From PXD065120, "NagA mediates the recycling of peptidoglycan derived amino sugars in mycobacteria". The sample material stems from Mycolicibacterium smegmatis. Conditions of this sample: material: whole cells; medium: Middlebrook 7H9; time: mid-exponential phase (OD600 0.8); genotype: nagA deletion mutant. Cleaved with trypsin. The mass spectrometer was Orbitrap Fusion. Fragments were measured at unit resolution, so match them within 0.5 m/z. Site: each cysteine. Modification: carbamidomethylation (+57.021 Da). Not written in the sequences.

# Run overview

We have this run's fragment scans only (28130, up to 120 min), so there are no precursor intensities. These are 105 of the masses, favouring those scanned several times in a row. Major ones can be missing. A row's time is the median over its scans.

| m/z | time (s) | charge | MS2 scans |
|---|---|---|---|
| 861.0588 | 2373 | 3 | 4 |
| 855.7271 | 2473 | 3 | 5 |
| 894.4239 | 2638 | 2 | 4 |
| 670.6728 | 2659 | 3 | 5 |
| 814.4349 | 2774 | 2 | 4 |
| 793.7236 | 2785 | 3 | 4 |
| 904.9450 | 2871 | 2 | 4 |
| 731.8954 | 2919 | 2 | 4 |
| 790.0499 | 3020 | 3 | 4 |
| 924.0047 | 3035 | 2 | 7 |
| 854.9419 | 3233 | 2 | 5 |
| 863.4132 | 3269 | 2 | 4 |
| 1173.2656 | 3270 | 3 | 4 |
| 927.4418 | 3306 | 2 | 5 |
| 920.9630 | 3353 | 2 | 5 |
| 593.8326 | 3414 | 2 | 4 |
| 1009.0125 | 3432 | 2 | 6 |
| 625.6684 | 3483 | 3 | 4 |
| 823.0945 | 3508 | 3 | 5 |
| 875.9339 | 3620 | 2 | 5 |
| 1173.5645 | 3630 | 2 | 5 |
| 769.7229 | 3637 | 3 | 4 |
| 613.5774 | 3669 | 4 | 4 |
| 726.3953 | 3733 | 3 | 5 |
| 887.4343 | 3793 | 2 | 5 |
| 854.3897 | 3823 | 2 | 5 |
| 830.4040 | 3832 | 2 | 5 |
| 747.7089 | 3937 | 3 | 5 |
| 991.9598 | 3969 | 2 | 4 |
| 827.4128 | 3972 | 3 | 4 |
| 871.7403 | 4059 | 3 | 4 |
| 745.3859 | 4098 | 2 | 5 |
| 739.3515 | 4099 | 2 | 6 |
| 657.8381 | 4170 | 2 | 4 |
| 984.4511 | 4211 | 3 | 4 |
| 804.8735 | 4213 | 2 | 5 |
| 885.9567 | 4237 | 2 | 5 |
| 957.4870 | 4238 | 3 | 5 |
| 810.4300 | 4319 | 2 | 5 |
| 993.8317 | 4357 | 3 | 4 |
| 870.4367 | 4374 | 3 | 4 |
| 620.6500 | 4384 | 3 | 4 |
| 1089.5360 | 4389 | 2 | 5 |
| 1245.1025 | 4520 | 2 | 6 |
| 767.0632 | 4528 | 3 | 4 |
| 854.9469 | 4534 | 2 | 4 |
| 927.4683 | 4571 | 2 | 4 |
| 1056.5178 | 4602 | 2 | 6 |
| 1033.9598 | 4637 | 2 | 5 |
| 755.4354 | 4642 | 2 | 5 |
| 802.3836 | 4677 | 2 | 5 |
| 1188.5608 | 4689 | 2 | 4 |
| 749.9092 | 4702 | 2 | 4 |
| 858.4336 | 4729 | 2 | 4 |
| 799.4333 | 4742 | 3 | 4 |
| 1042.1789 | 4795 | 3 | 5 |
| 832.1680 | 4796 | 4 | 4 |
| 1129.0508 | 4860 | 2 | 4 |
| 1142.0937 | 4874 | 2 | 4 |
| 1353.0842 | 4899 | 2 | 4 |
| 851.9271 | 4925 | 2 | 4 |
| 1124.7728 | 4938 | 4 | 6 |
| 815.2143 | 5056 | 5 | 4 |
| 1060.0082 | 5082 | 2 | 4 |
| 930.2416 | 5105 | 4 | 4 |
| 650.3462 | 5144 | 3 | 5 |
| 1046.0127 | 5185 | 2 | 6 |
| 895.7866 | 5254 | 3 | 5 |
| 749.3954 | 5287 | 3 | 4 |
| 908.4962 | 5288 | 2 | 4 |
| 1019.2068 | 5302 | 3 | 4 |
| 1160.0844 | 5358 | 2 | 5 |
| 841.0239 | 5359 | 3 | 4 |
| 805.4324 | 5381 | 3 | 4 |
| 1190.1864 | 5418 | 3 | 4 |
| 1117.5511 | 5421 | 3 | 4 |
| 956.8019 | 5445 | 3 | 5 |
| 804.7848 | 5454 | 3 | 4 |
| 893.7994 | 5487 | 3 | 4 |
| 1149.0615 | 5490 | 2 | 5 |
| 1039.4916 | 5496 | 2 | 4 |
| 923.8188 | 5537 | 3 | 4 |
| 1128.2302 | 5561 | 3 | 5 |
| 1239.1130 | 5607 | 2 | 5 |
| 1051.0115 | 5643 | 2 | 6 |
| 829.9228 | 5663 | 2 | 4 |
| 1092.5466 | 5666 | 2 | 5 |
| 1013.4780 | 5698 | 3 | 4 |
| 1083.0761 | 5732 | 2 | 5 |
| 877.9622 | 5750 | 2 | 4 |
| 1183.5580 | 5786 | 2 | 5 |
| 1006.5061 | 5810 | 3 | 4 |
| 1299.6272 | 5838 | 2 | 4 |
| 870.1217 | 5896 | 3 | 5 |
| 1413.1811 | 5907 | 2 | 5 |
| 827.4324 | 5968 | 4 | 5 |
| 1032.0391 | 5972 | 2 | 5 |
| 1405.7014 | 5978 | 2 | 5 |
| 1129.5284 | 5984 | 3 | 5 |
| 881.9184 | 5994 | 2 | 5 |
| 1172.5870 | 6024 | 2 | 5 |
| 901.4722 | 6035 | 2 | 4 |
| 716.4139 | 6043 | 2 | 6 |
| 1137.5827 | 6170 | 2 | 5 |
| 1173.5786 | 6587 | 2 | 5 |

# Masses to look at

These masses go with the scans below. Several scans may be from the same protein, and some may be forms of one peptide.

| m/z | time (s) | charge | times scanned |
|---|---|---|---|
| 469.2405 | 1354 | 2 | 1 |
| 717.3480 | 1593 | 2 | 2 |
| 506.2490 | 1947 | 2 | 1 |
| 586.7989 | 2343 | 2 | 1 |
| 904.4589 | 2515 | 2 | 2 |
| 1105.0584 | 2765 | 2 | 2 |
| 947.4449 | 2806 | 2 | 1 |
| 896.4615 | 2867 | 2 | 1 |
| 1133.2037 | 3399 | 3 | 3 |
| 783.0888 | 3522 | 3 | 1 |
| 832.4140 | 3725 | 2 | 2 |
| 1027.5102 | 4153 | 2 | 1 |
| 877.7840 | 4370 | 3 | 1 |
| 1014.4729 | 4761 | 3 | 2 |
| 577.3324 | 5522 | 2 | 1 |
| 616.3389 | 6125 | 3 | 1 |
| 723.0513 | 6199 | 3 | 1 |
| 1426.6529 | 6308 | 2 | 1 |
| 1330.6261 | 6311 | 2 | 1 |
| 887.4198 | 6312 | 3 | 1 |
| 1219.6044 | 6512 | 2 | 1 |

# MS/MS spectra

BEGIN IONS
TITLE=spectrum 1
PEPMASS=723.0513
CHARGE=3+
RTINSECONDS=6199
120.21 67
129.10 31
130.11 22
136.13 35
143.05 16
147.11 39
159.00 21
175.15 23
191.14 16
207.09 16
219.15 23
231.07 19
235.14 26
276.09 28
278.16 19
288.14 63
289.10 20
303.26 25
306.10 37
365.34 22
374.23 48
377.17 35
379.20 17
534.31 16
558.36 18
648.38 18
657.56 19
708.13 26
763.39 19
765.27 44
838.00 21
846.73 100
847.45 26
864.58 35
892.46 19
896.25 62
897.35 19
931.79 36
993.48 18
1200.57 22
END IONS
Candidate: ASFAVYNTLDEVDRLVAGVK
Estimated confidence: 99%
From: Cysteine desulfurase (csd, I7FDC2)
Annotated peaks:
ion	m/z
imm F	120.21
y1-H2O+	129.10
imm Y	136.13
y1+	147.11
b2+	159.00
a3+	278.16
b3-H2O+	288.14
y3+	303.26
b3+	306.10
y4+	374.23
b4+	377.17
y10-H2O++	534.31
y12-H2O++	648.38
y12++	657.56
y13++	708.13
y14++	765.27
y15++	846.73
y16++	896.25
y17++	931.79
y11+	1200.57

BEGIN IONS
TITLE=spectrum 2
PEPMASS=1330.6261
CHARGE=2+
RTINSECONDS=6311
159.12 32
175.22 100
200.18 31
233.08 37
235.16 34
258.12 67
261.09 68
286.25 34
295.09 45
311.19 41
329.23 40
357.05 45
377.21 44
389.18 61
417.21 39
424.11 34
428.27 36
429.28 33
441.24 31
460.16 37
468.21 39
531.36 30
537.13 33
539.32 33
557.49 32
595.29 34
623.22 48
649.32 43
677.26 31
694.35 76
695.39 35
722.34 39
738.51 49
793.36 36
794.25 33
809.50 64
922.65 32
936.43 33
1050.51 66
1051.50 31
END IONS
Candidate: AYMEQAVWAPYGNEQLATFLSDR
Estimated confidence: 90%
From: Extracellular solute-binding protein, family protein 5, putative (MSMEG_0643, A0QQ65)
Annotated peaks:
ion	m/z
imm W	159.12
y1+	175.22
b2+	235.16
y3+	377.21
b5+	623.22
b6-NH3+	677.26
b6+	694.35
b6+ 13C	695.39
y6+	738.51
b7+	793.36
y7+	809.50
y8+	922.65
b9+ or y9+	1050.51

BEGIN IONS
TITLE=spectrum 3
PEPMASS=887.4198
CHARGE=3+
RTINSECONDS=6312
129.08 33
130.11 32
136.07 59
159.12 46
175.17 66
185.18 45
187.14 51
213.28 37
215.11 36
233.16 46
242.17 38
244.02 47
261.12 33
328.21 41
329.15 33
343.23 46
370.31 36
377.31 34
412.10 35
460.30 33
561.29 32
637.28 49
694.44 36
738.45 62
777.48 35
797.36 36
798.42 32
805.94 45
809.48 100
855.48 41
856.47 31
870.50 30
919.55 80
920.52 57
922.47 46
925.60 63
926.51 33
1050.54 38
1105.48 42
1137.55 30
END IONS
The same neutral mass as scan 2, in a different charge state and at about the same time. Recurring here: scan 2's b6+, y1+, y3+, y6+, y7+ and y8+.
Candidate: AYMEQAVWAPYGNEQLATFLSDR
Estimated confidence: 90%
From: Extracellular solute-binding protein, family protein 5, putative (MSMEG_0643, A0QQ65)
Annotated peaks:
ion	m/z
imm Y	136.07
imm W	159.12
y1+	175.17
y3+	377.31
y5+	637.28
b6+	694.44
y6+	738.45
y14++ or b14++	805.94
y7+	809.48
y8+	922.47
b9+ or y9+	1050.54

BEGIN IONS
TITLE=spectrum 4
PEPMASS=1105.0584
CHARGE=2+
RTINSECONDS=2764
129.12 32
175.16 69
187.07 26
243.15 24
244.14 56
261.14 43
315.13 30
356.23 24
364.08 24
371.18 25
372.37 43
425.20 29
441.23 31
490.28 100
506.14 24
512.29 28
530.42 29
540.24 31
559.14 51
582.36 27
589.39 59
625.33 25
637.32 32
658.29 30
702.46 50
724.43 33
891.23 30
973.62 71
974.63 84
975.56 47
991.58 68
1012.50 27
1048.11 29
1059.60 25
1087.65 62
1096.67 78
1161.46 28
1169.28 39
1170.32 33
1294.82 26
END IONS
Candidate: DAGADEVADAHVDKIIVTQNK
Estimated confidence: 99%
From: Extracellular solute-binding protein, family protein 5, putative (MSMEG_0643, A0QQ65)
Annotated peaks:
ion	m/z
y1-H2O+	129.12
b2+	187.07
y2-H2O+	243.15
b3+	244.14
y2+	261.14
b4+	315.13
y3-H2O+	371.18
y4+	490.28
b6+	559.14
y5+	589.39
b7+	658.29
y6+	702.46
y19++	1012.50
y11+	1294.82

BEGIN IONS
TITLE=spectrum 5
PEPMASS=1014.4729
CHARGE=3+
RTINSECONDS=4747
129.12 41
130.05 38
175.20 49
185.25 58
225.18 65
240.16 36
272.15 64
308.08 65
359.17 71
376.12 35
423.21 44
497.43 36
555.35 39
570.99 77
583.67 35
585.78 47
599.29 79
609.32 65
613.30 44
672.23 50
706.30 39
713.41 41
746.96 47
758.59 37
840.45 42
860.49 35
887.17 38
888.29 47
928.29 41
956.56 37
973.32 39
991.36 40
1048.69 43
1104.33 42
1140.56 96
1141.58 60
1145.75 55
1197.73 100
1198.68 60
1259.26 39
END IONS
Candidate: SHM[Oxidation]EVLDDLNAAGFGNGVGPGVYDIHSPR as its M+1 isotope
Estimated confidence: 85%
Not ruled out: other (15%)
From: 5-methyltetrahydropteroyltriglutamate--homocysteine methyltransferase (metE, A0R6Q9)
Annotated peaks:
ion	m/z
y1+	175.20
b2+	225.18
y2+	272.15
y3+	359.17
b10++	585.78
y11++	599.29
y5+	609.32
b6+	713.41
y10+	1140.56
y10+ 13C	1141.58
y11+	1197.73
y11+ 13C	1198.68

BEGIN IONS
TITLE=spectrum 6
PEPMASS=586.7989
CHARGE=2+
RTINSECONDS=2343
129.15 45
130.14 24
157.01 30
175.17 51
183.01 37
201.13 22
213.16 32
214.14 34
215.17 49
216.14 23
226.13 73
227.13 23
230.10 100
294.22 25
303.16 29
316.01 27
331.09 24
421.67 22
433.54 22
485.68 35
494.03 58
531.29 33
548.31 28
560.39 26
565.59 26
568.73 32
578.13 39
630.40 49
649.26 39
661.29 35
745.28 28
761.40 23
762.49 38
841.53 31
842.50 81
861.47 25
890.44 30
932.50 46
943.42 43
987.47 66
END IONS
Candidate: TQTPDVGDLAR
Estimated confidence: 99%
From: Uncharacterized protein (MSMEG_5927, A0R4R4)
Annotated peaks:
ion	m/z
y1+	175.17
b2-NH3+	213.16
b2+	230.10
a3+	303.16
y6++	316.01
b3+	331.09
y8++	421.67
y5+	531.29
prec-H2O++	578.13
y6+	630.40
y7+	745.28
y8+	842.50
y9+	943.42

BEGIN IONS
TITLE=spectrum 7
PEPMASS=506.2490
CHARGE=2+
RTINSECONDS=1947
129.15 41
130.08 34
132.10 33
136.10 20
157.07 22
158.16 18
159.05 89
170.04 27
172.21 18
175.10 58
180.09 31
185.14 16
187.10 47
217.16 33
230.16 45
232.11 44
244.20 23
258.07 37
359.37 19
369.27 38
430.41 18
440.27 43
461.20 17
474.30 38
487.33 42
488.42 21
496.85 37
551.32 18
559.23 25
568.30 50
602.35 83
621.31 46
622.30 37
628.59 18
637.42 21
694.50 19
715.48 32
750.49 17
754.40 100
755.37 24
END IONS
Candidate: AWWQAGHR
Estimated confidence: 99%
From: Nicotinate-nucleotide--dimethylbenzimidazole phosphoribosyltransferase (cobT, A0R064)
Annotated peaks:
ion	m/z
y1-H2O+	157.07
imm W	159.05
y1+	175.10
a2+	230.16
b2+	258.07
y3+	369.27
y4+	440.27
y5-NH3+	551.32
y5+	568.30
y6+	754.40
y6+ 13C	755.37

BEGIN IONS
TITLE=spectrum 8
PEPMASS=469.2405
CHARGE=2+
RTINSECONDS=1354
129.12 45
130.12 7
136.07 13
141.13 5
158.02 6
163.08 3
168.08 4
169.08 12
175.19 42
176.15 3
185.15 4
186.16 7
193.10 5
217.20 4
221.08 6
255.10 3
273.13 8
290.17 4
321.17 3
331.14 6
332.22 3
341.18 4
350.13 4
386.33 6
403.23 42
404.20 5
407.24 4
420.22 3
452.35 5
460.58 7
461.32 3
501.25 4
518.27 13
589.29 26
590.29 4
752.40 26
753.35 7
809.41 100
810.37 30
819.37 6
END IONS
Candidate: KGYADLDR
Estimated confidence: 99%
From: Extracellular solute-binding protein, family protein 5, putative (MSMEG_0643, A0QQ65)
Annotated peaks:
ion	m/z
imm Y	136.07
b2-H2O+	168.08
b2-NH3+	169.08
y1+	175.19
b2+	186.16
y2-NH3+	273.13
y2+	290.17
a3+	321.17
b3-H2O+	331.14
y3-NH3+	386.33
y3+	403.23
y3+ 13C	404.20
b4+	420.22
y4-NH3+	501.25
y4+	518.27
y5+	589.29
y5+ 13C	590.29
y6+	752.40
y6+ 13C	753.35
y7+	809.41
y7+ 13C	810.37

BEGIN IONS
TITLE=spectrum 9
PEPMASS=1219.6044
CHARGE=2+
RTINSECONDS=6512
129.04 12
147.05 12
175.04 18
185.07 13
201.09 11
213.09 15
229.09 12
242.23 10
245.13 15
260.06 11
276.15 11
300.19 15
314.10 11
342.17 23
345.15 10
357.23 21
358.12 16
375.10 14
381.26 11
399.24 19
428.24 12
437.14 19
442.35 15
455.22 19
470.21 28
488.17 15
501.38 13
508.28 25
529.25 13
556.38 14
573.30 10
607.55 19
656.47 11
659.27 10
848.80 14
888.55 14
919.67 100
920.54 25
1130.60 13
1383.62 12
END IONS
Candidate: GLLDAMPPFITGGSMIETVTMEK
Estimated confidence: 90%
From: Cysteine desulfurase (csd, I7FDC2)
Annotated peaks:
ion	m/z
y1-H2O+	129.04
y1+	147.05
y2+	276.15
b4-H2O+	381.26
b4+	399.24
a5+	442.35
b5+	470.21
y4+	508.28
a6+	573.30
y5+	607.55
y17++	919.67
y13+	1383.62

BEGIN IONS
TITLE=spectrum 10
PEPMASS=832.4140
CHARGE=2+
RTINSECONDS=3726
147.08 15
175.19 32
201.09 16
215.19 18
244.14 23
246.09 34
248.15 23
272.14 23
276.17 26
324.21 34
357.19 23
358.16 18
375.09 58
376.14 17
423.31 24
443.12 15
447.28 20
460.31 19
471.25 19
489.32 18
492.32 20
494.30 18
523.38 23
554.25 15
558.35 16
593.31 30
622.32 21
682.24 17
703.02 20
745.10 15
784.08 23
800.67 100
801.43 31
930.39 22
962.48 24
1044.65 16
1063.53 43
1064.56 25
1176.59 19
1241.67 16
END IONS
Candidate: MNELLTQQLTDETK
Estimated confidence: 99%
From: Extracellular solute-binding protein, family protein 5, putative (MSMEG_0643, A0QQ65)
Annotated peaks:
ion	m/z
y1+	147.08
b2+	246.09
y2+	248.15
b3-H2O+	357.19
b3+	375.09
b3+ 13C	376.14
a4+	460.31
b4-NH3+	471.25
y4+	492.32
y9-H2O++	523.38
y5+	593.31
y8+	962.48
y9+	1063.53
y9+ 13C	1064.56
y10+	1176.59

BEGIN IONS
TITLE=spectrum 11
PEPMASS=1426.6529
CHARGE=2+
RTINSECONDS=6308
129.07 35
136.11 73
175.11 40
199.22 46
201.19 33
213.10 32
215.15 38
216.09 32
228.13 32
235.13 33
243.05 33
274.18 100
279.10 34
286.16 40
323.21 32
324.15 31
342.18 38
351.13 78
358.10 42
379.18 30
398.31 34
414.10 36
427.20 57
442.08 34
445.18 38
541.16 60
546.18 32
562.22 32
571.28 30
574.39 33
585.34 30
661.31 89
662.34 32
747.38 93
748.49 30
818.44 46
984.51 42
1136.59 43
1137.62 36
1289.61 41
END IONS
Candidate: LEDSINTYYFWMNTQQAPFNDVR
Estimated confidence: 90%
From: Extracellular solute-binding protein, family protein 5, putative (MSMEG_0643, A0QQ65)
Annotated peaks:
ion	m/z
imm Y	136.11
y1+	175.11
a2+	215.15
b2+	243.05
y2+	274.18
b3+	358.10
b4-H2O+	427.20
b4+	445.18
y6+	747.38
y6+ 13C	748.49
y7+	818.44
y11+	1289.61

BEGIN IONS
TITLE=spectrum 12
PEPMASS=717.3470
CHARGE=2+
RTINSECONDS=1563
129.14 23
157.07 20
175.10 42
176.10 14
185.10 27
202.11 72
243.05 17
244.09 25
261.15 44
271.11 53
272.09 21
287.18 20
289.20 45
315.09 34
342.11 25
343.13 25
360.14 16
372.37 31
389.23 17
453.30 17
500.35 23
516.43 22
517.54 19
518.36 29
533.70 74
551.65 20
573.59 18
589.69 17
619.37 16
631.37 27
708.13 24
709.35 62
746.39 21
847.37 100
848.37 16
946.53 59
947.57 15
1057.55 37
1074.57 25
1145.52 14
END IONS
Candidate: SNSAQVTDIEQNK
Estimated confidence: 99%
From: Extracellular solute-binding protein, family protein 5, putative (MSMEG_0643, A0QQ65)
Annotated peaks:
ion	m/z
y1-H2O+	129.14
b2-NH3+	185.10
b2+	202.11
y2-NH3+	244.09
y2+ or a3+	261.15
b3-H2O+	271.11
b3+	289.20
b4-H2O+	342.11
b4+	360.14
y3+	389.23
y4-H2O+	500.35
y4+	518.36
y10++	573.59
y5+	631.37
y6+	746.39
y7+	847.37
y7+ 13C	848.37
y8+	946.53
y8+ 13C	947.57
y9-NH3+	1057.55
y9+	1074.57
y10+	1145.52

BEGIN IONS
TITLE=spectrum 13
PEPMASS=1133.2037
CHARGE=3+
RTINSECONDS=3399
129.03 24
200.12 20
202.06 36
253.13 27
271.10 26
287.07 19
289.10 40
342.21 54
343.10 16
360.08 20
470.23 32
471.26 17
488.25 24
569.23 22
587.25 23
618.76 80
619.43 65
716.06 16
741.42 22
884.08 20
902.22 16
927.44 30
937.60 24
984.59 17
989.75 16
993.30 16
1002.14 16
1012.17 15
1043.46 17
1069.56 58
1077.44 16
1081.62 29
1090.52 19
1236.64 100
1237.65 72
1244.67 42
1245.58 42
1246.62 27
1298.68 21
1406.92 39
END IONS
Against scan 12, the neutral mass is about 1963.91 Da heavier. The peaks in common include that scan's b2+, b3+ and b4+.
Candidate: SNSAQVTDIEQNKTDFMHDPPDADRLPEVK
Estimated confidence: 90%
From: Extracellular solute-binding protein, family protein 5, putative (MSMEG_0643, A0QQ65)
Annotated peaks:
ion	m/z
y1-H2O+	129.03
b2+	202.06
b3-H2O+	271.10
b3+	289.10
b4-H2O+	342.21
b4+	360.08
b5-H2O+	470.23
b5+	488.25
b6-H2O+	569.23
b6+	587.25
y11++	618.76
y6+	741.42
y15++	884.08
y8+	927.44
b19++	1081.62
y11+	1236.64
y11+ 13C	1237.65
b25++	1406.92

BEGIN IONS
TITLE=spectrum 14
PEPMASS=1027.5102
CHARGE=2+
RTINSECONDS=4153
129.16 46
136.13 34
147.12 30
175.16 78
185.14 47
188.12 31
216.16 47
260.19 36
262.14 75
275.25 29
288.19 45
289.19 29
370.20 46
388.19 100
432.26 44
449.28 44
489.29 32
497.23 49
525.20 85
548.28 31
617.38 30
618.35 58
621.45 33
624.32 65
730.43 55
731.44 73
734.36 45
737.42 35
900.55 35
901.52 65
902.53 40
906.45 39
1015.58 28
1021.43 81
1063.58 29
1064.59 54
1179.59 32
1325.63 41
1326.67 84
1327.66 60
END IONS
Candidate: SYHHVLFNQDFTSFALK
Estimated confidence: 99%
From: Extracellular solute-binding protein, family protein 5, putative (MSMEG_0643, A0QQ65)
Annotated peaks:
ion	m/z
y1-H2O+	129.16
imm Y	136.13
y1+	147.12
y2+	260.19
b3-H2O+	370.20
b3+	388.19
b4+	525.20
b10++	621.45
b5+	624.32
b6+	737.42

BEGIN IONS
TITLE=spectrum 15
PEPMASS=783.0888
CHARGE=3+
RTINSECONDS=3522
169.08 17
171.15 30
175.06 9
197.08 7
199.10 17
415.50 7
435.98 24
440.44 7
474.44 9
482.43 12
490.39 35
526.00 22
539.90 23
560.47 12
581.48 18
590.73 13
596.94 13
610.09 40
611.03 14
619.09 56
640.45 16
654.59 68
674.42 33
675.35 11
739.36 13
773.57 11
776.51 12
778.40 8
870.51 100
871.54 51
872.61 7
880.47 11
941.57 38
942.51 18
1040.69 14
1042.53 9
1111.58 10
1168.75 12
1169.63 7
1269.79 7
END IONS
Candidate: VVAFSHHSNVTGAVAPVAELVSR
Estimated confidence: 99%
From: Cysteine desulfurase (csd, I7FDC2)
Annotated peaks:
ion	m/z
a2+	171.15
y1+	175.06
b2+	199.10
y8++	435.98
y4+	474.44
b9++	490.39
b16+++	526.00
b10++	539.90
b11-H2O++	581.48
b11++	590.73
b12++	619.09
b13++	654.59
y6+	674.42
y6+ 13C	675.35
b15++	739.36
y7+	773.57
b7+	778.40
y8+	870.51
y8+ 13C	871.54
y9+	941.57
y9+ 13C	942.51
y10+	1040.69
y11+	1111.58
y12+	1168.75
y12+ 13C	1169.63
y13+	1269.79

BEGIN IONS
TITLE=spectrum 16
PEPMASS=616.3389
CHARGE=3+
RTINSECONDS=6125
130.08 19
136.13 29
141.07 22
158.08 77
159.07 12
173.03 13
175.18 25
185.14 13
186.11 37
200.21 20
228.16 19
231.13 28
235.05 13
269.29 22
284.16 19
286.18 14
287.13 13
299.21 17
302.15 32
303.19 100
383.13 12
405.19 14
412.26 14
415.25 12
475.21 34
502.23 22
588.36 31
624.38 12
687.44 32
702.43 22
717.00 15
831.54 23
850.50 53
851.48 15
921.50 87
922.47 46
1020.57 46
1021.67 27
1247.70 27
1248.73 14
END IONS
Candidate: NATEAINLVAYVLGDKR
Estimated confidence: 99%
From: Cysteine desulfurase (csd, I7FDC2)
Annotated peaks:
ion	m/z
imm Y	136.13
a2+	158.08
y1+	175.18
b2+	186.11
y2-NH3+	286.18
y2+	303.19
b8-H2O++	405.19
y4+	475.21
y5+	588.36
y11++	624.38
y6+	687.44
y15++	831.54
y7+	850.50
y7+ 13C	851.48
y8+	921.50
y8+ 13C	922.47
y9+	1020.57
y9+ 13C	1021.67
y11+	1247.70
y11+ 13C	1248.73

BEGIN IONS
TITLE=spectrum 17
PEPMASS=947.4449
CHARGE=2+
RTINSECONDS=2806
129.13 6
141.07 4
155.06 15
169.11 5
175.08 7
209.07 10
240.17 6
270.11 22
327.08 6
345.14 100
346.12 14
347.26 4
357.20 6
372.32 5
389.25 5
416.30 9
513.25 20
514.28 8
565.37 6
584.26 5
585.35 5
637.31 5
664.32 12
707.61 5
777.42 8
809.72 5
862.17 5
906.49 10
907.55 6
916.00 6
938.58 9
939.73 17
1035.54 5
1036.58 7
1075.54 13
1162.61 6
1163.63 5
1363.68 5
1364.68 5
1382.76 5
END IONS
Candidate: HAVAEGVLEESSTAPAPGDG
Estimated confidence: 99%
From: Uncharacterized protein (MSMEG_5927, A0R4R4)
Annotated peaks:
ion	m/z
b2+	209.07
y4-H2O+	327.08
y4+	345.14
y5+	416.30
y6+	513.25
y6+ 13C	514.28
b6+	565.37
y7+	584.26
b7+	664.32
b8+	777.42
b9+	906.49
b9+ 13C	907.55
prec-H2O++	938.58
b10+	1035.54
b14-H2O+	1363.68

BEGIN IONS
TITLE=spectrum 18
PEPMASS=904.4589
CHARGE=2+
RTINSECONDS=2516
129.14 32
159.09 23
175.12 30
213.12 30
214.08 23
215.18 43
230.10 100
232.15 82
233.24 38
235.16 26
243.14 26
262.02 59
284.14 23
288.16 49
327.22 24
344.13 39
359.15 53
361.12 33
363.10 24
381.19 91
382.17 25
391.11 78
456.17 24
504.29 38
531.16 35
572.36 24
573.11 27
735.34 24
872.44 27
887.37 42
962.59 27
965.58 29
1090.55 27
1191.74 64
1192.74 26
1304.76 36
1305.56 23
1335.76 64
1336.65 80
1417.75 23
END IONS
Candidate: M[Oxidation]NELLTQQLTDETKK
Estimated confidence: 90%
From: Extracellular solute-binding protein, family protein 5, putative (MSMEG_0643, A0QQ65)
Annotated peaks:
ion	m/z
y1-H2O+	129.14
b2+	262.02
a3+	363.10
b3+	391.11
b4+	504.29
y8+	962.59
y9+	1090.55
y10+	1191.74
y10+ 13C	1192.74
y11+	1304.76
y12+	1417.75

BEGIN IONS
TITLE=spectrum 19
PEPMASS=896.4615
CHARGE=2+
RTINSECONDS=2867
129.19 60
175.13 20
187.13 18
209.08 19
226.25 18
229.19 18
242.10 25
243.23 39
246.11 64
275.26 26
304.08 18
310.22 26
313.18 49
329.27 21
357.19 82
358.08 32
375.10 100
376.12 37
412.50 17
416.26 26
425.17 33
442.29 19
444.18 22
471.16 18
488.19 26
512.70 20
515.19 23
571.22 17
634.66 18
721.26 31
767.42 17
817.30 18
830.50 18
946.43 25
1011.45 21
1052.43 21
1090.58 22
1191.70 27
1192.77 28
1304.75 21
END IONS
Compared with scan 18, this peptide measures about 15.99 Da lighter. Recurring here: scan 18's y9+, y10+ and y11+. Moved by the same mass: that scan's b2+ to 246.11, b3+ to 375.10, b4+ to 488.19.
Candidate: MNELLTQQLTDETKK
Estimated confidence: 99%
From: Extracellular solute-binding protein, family protein 5, putative (MSMEG_0643, A0QQ65)
Annotated peaks:
ion	m/z
y1-H2O+	129.19
b2-NH3+	229.19
b2+	246.11
y2+	275.26
b3-H2O+	357.19
b3+	375.10
b4-NH3+	471.16
b4+	488.19
y6+	721.26
b7+	830.50
y9+	1090.58
y10+	1191.70
y11+	1304.75

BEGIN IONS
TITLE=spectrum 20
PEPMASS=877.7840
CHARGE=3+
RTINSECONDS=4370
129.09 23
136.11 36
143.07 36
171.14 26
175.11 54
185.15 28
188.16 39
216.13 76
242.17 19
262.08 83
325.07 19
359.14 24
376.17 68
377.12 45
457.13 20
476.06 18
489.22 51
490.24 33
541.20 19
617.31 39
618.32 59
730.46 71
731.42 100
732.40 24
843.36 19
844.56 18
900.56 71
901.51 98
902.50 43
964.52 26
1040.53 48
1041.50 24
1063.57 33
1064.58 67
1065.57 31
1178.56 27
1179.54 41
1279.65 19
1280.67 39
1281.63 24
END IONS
Candidate: GGNQLAYLDSGATSQKPLQVLDAER
Estimated confidence: 90%
From: Cysteine desulfurase (csd, I7FDC2)
Annotated peaks:
ion	m/z
imm Y	136.11
y1+	175.11
y3++	188.16
b6+	541.20
b18++	901.51
y18++	964.52
y9+	1040.53
y9+ 13C	1041.50
y11-NH3+	1279.65

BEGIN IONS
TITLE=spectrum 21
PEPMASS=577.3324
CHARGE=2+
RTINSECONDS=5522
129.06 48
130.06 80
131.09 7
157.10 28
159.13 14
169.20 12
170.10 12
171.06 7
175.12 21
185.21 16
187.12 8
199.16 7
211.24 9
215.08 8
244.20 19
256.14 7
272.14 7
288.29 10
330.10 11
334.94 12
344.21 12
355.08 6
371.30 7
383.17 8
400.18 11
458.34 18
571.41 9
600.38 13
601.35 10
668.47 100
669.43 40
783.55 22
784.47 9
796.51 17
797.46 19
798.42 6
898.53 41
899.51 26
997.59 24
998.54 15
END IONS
Candidate: GVVDDPLGLLR
Estimated confidence: 99%
From: Nicotinate-nucleotide--dimethylbenzimidazole phosphoribosyltransferase (cobT, A0R064)
Annotated peaks:
ion	m/z
a2+	129.06
b2+	157.10
y1+	175.12
b3+	256.14
y2+	288.29
y6++	334.94
b4+	371.30
y4+	458.34
y5+	571.41
y6+	668.47
y6+ 13C	669.43
y7+	783.55
y7+ 13C	784.47
y8+	898.53
y8+ 13C	899.51
y9+	997.59
y9+ 13C	998.54

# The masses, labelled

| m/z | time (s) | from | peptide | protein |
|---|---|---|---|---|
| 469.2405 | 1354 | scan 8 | KGYADLDR | Extracellular solute-binding protein, family protein 5, putative (A0QQ65) |
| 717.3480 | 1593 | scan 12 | SNSAQVTDIEQNK | Extracellular solute-binding protein, family protein 5, putative (A0QQ65) |
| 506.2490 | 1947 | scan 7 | AWWQAGHR | cobT |
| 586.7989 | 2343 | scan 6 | TQTPDVGDLAR | Uncharacterized protein (A0R4R4) |
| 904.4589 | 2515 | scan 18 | M[Oxidation]NELLTQQLTDETKK | Extracellular solute-binding protein, family protein 5, putative (A0QQ65) |
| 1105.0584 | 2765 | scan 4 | DAGADEVADAHVDKIIVTQNK | Extracellular solute-binding protein, family protein 5, putative (A0QQ65) |
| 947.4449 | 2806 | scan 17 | HAVAEGVLEESSTAPAPGDG | Uncharacterized protein (A0R4R4) |
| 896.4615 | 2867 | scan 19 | MNELLTQQLTDETKK | Extracellular solute-binding protein, family protein 5, putative (A0QQ65) |
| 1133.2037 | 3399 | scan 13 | SNSAQVTDIEQNKTDFMHDPPDADRLPEVK | Extracellular solute-binding protein, family protein 5, putative (A0QQ65) |
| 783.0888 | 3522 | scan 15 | VVAFSHHSNVTGAVAPVAELVSR | csd |
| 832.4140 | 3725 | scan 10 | MNELLTQQLTDETK | Extracellular solute-binding protein, family protein 5, putative (A0QQ65) |
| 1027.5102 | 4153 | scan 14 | SYHHVLFNQDFTSFALK | Extracellular solute-binding protein, family protein 5, putative (A0QQ65) |
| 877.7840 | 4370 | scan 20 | GGNQLAYLDSGATSQKPLQVLDAER | csd |
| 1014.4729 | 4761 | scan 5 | SHM[Oxidation]EVLDDLNAAGFGNGVGPGVYDIHSPR as its M+1 isotope | metE |
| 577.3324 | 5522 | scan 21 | GVVDDPLGLLR | cobT |
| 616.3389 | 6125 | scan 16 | NATEAINLVAYVLGDKR | csd |
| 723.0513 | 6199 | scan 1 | ASFAVYNTLDEVDRLVAGVK | csd |
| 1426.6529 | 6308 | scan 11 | LEDSINTYYFWMNTQQAPFNDVR | Extracellular solute-binding protein, family protein 5, putative (A0QQ65) |
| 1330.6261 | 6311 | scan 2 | AYMEQAVWAPYGNEQLATFLSDR | Extracellular solute-binding protein, family protein 5, putative (A0QQ65) |
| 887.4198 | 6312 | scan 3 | AYMEQAVWAPYGNEQLATFLSDR | Extracellular solute-binding protein, family protein 5, putative (A0QQ65) |
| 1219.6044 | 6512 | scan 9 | GLLDAMPPFITGGSMIETVTMEK | csd |

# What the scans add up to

- Scans 1, 9, 15, 16 and 20: 5 peptides of Cysteine desulfurase (csd, I7FDC2). These scans cover residues 25-49, 97-113, 173-195, 247-269 and 388-407 of its 414 residues.
- Scans 2, 3, 4, 8, 10, 11, 12, 13, 14, 18 and 19: 9 peptides of Extracellular solute-binding protein, family protein 5, putative (MSMEG_0643, A0QQ65). These scans cover residues 243-293, 302-324, 485-529 and 535-551 of its 551 residues.
- Scans 6 and 17: 2 peptides of Uncharacterized protein (MSMEG_5927, A0R4R4). These scans cover residues 10-20 and 139-158 of its 158 residues.
- Scans 7 and 21: 2 peptides of Nicotinate-nucleotide--dimethylbenzimidazole phosphoribosyltransferase (cobT, A0R064). These scans cover residues 228-238 and 285-292 of its 351 residues.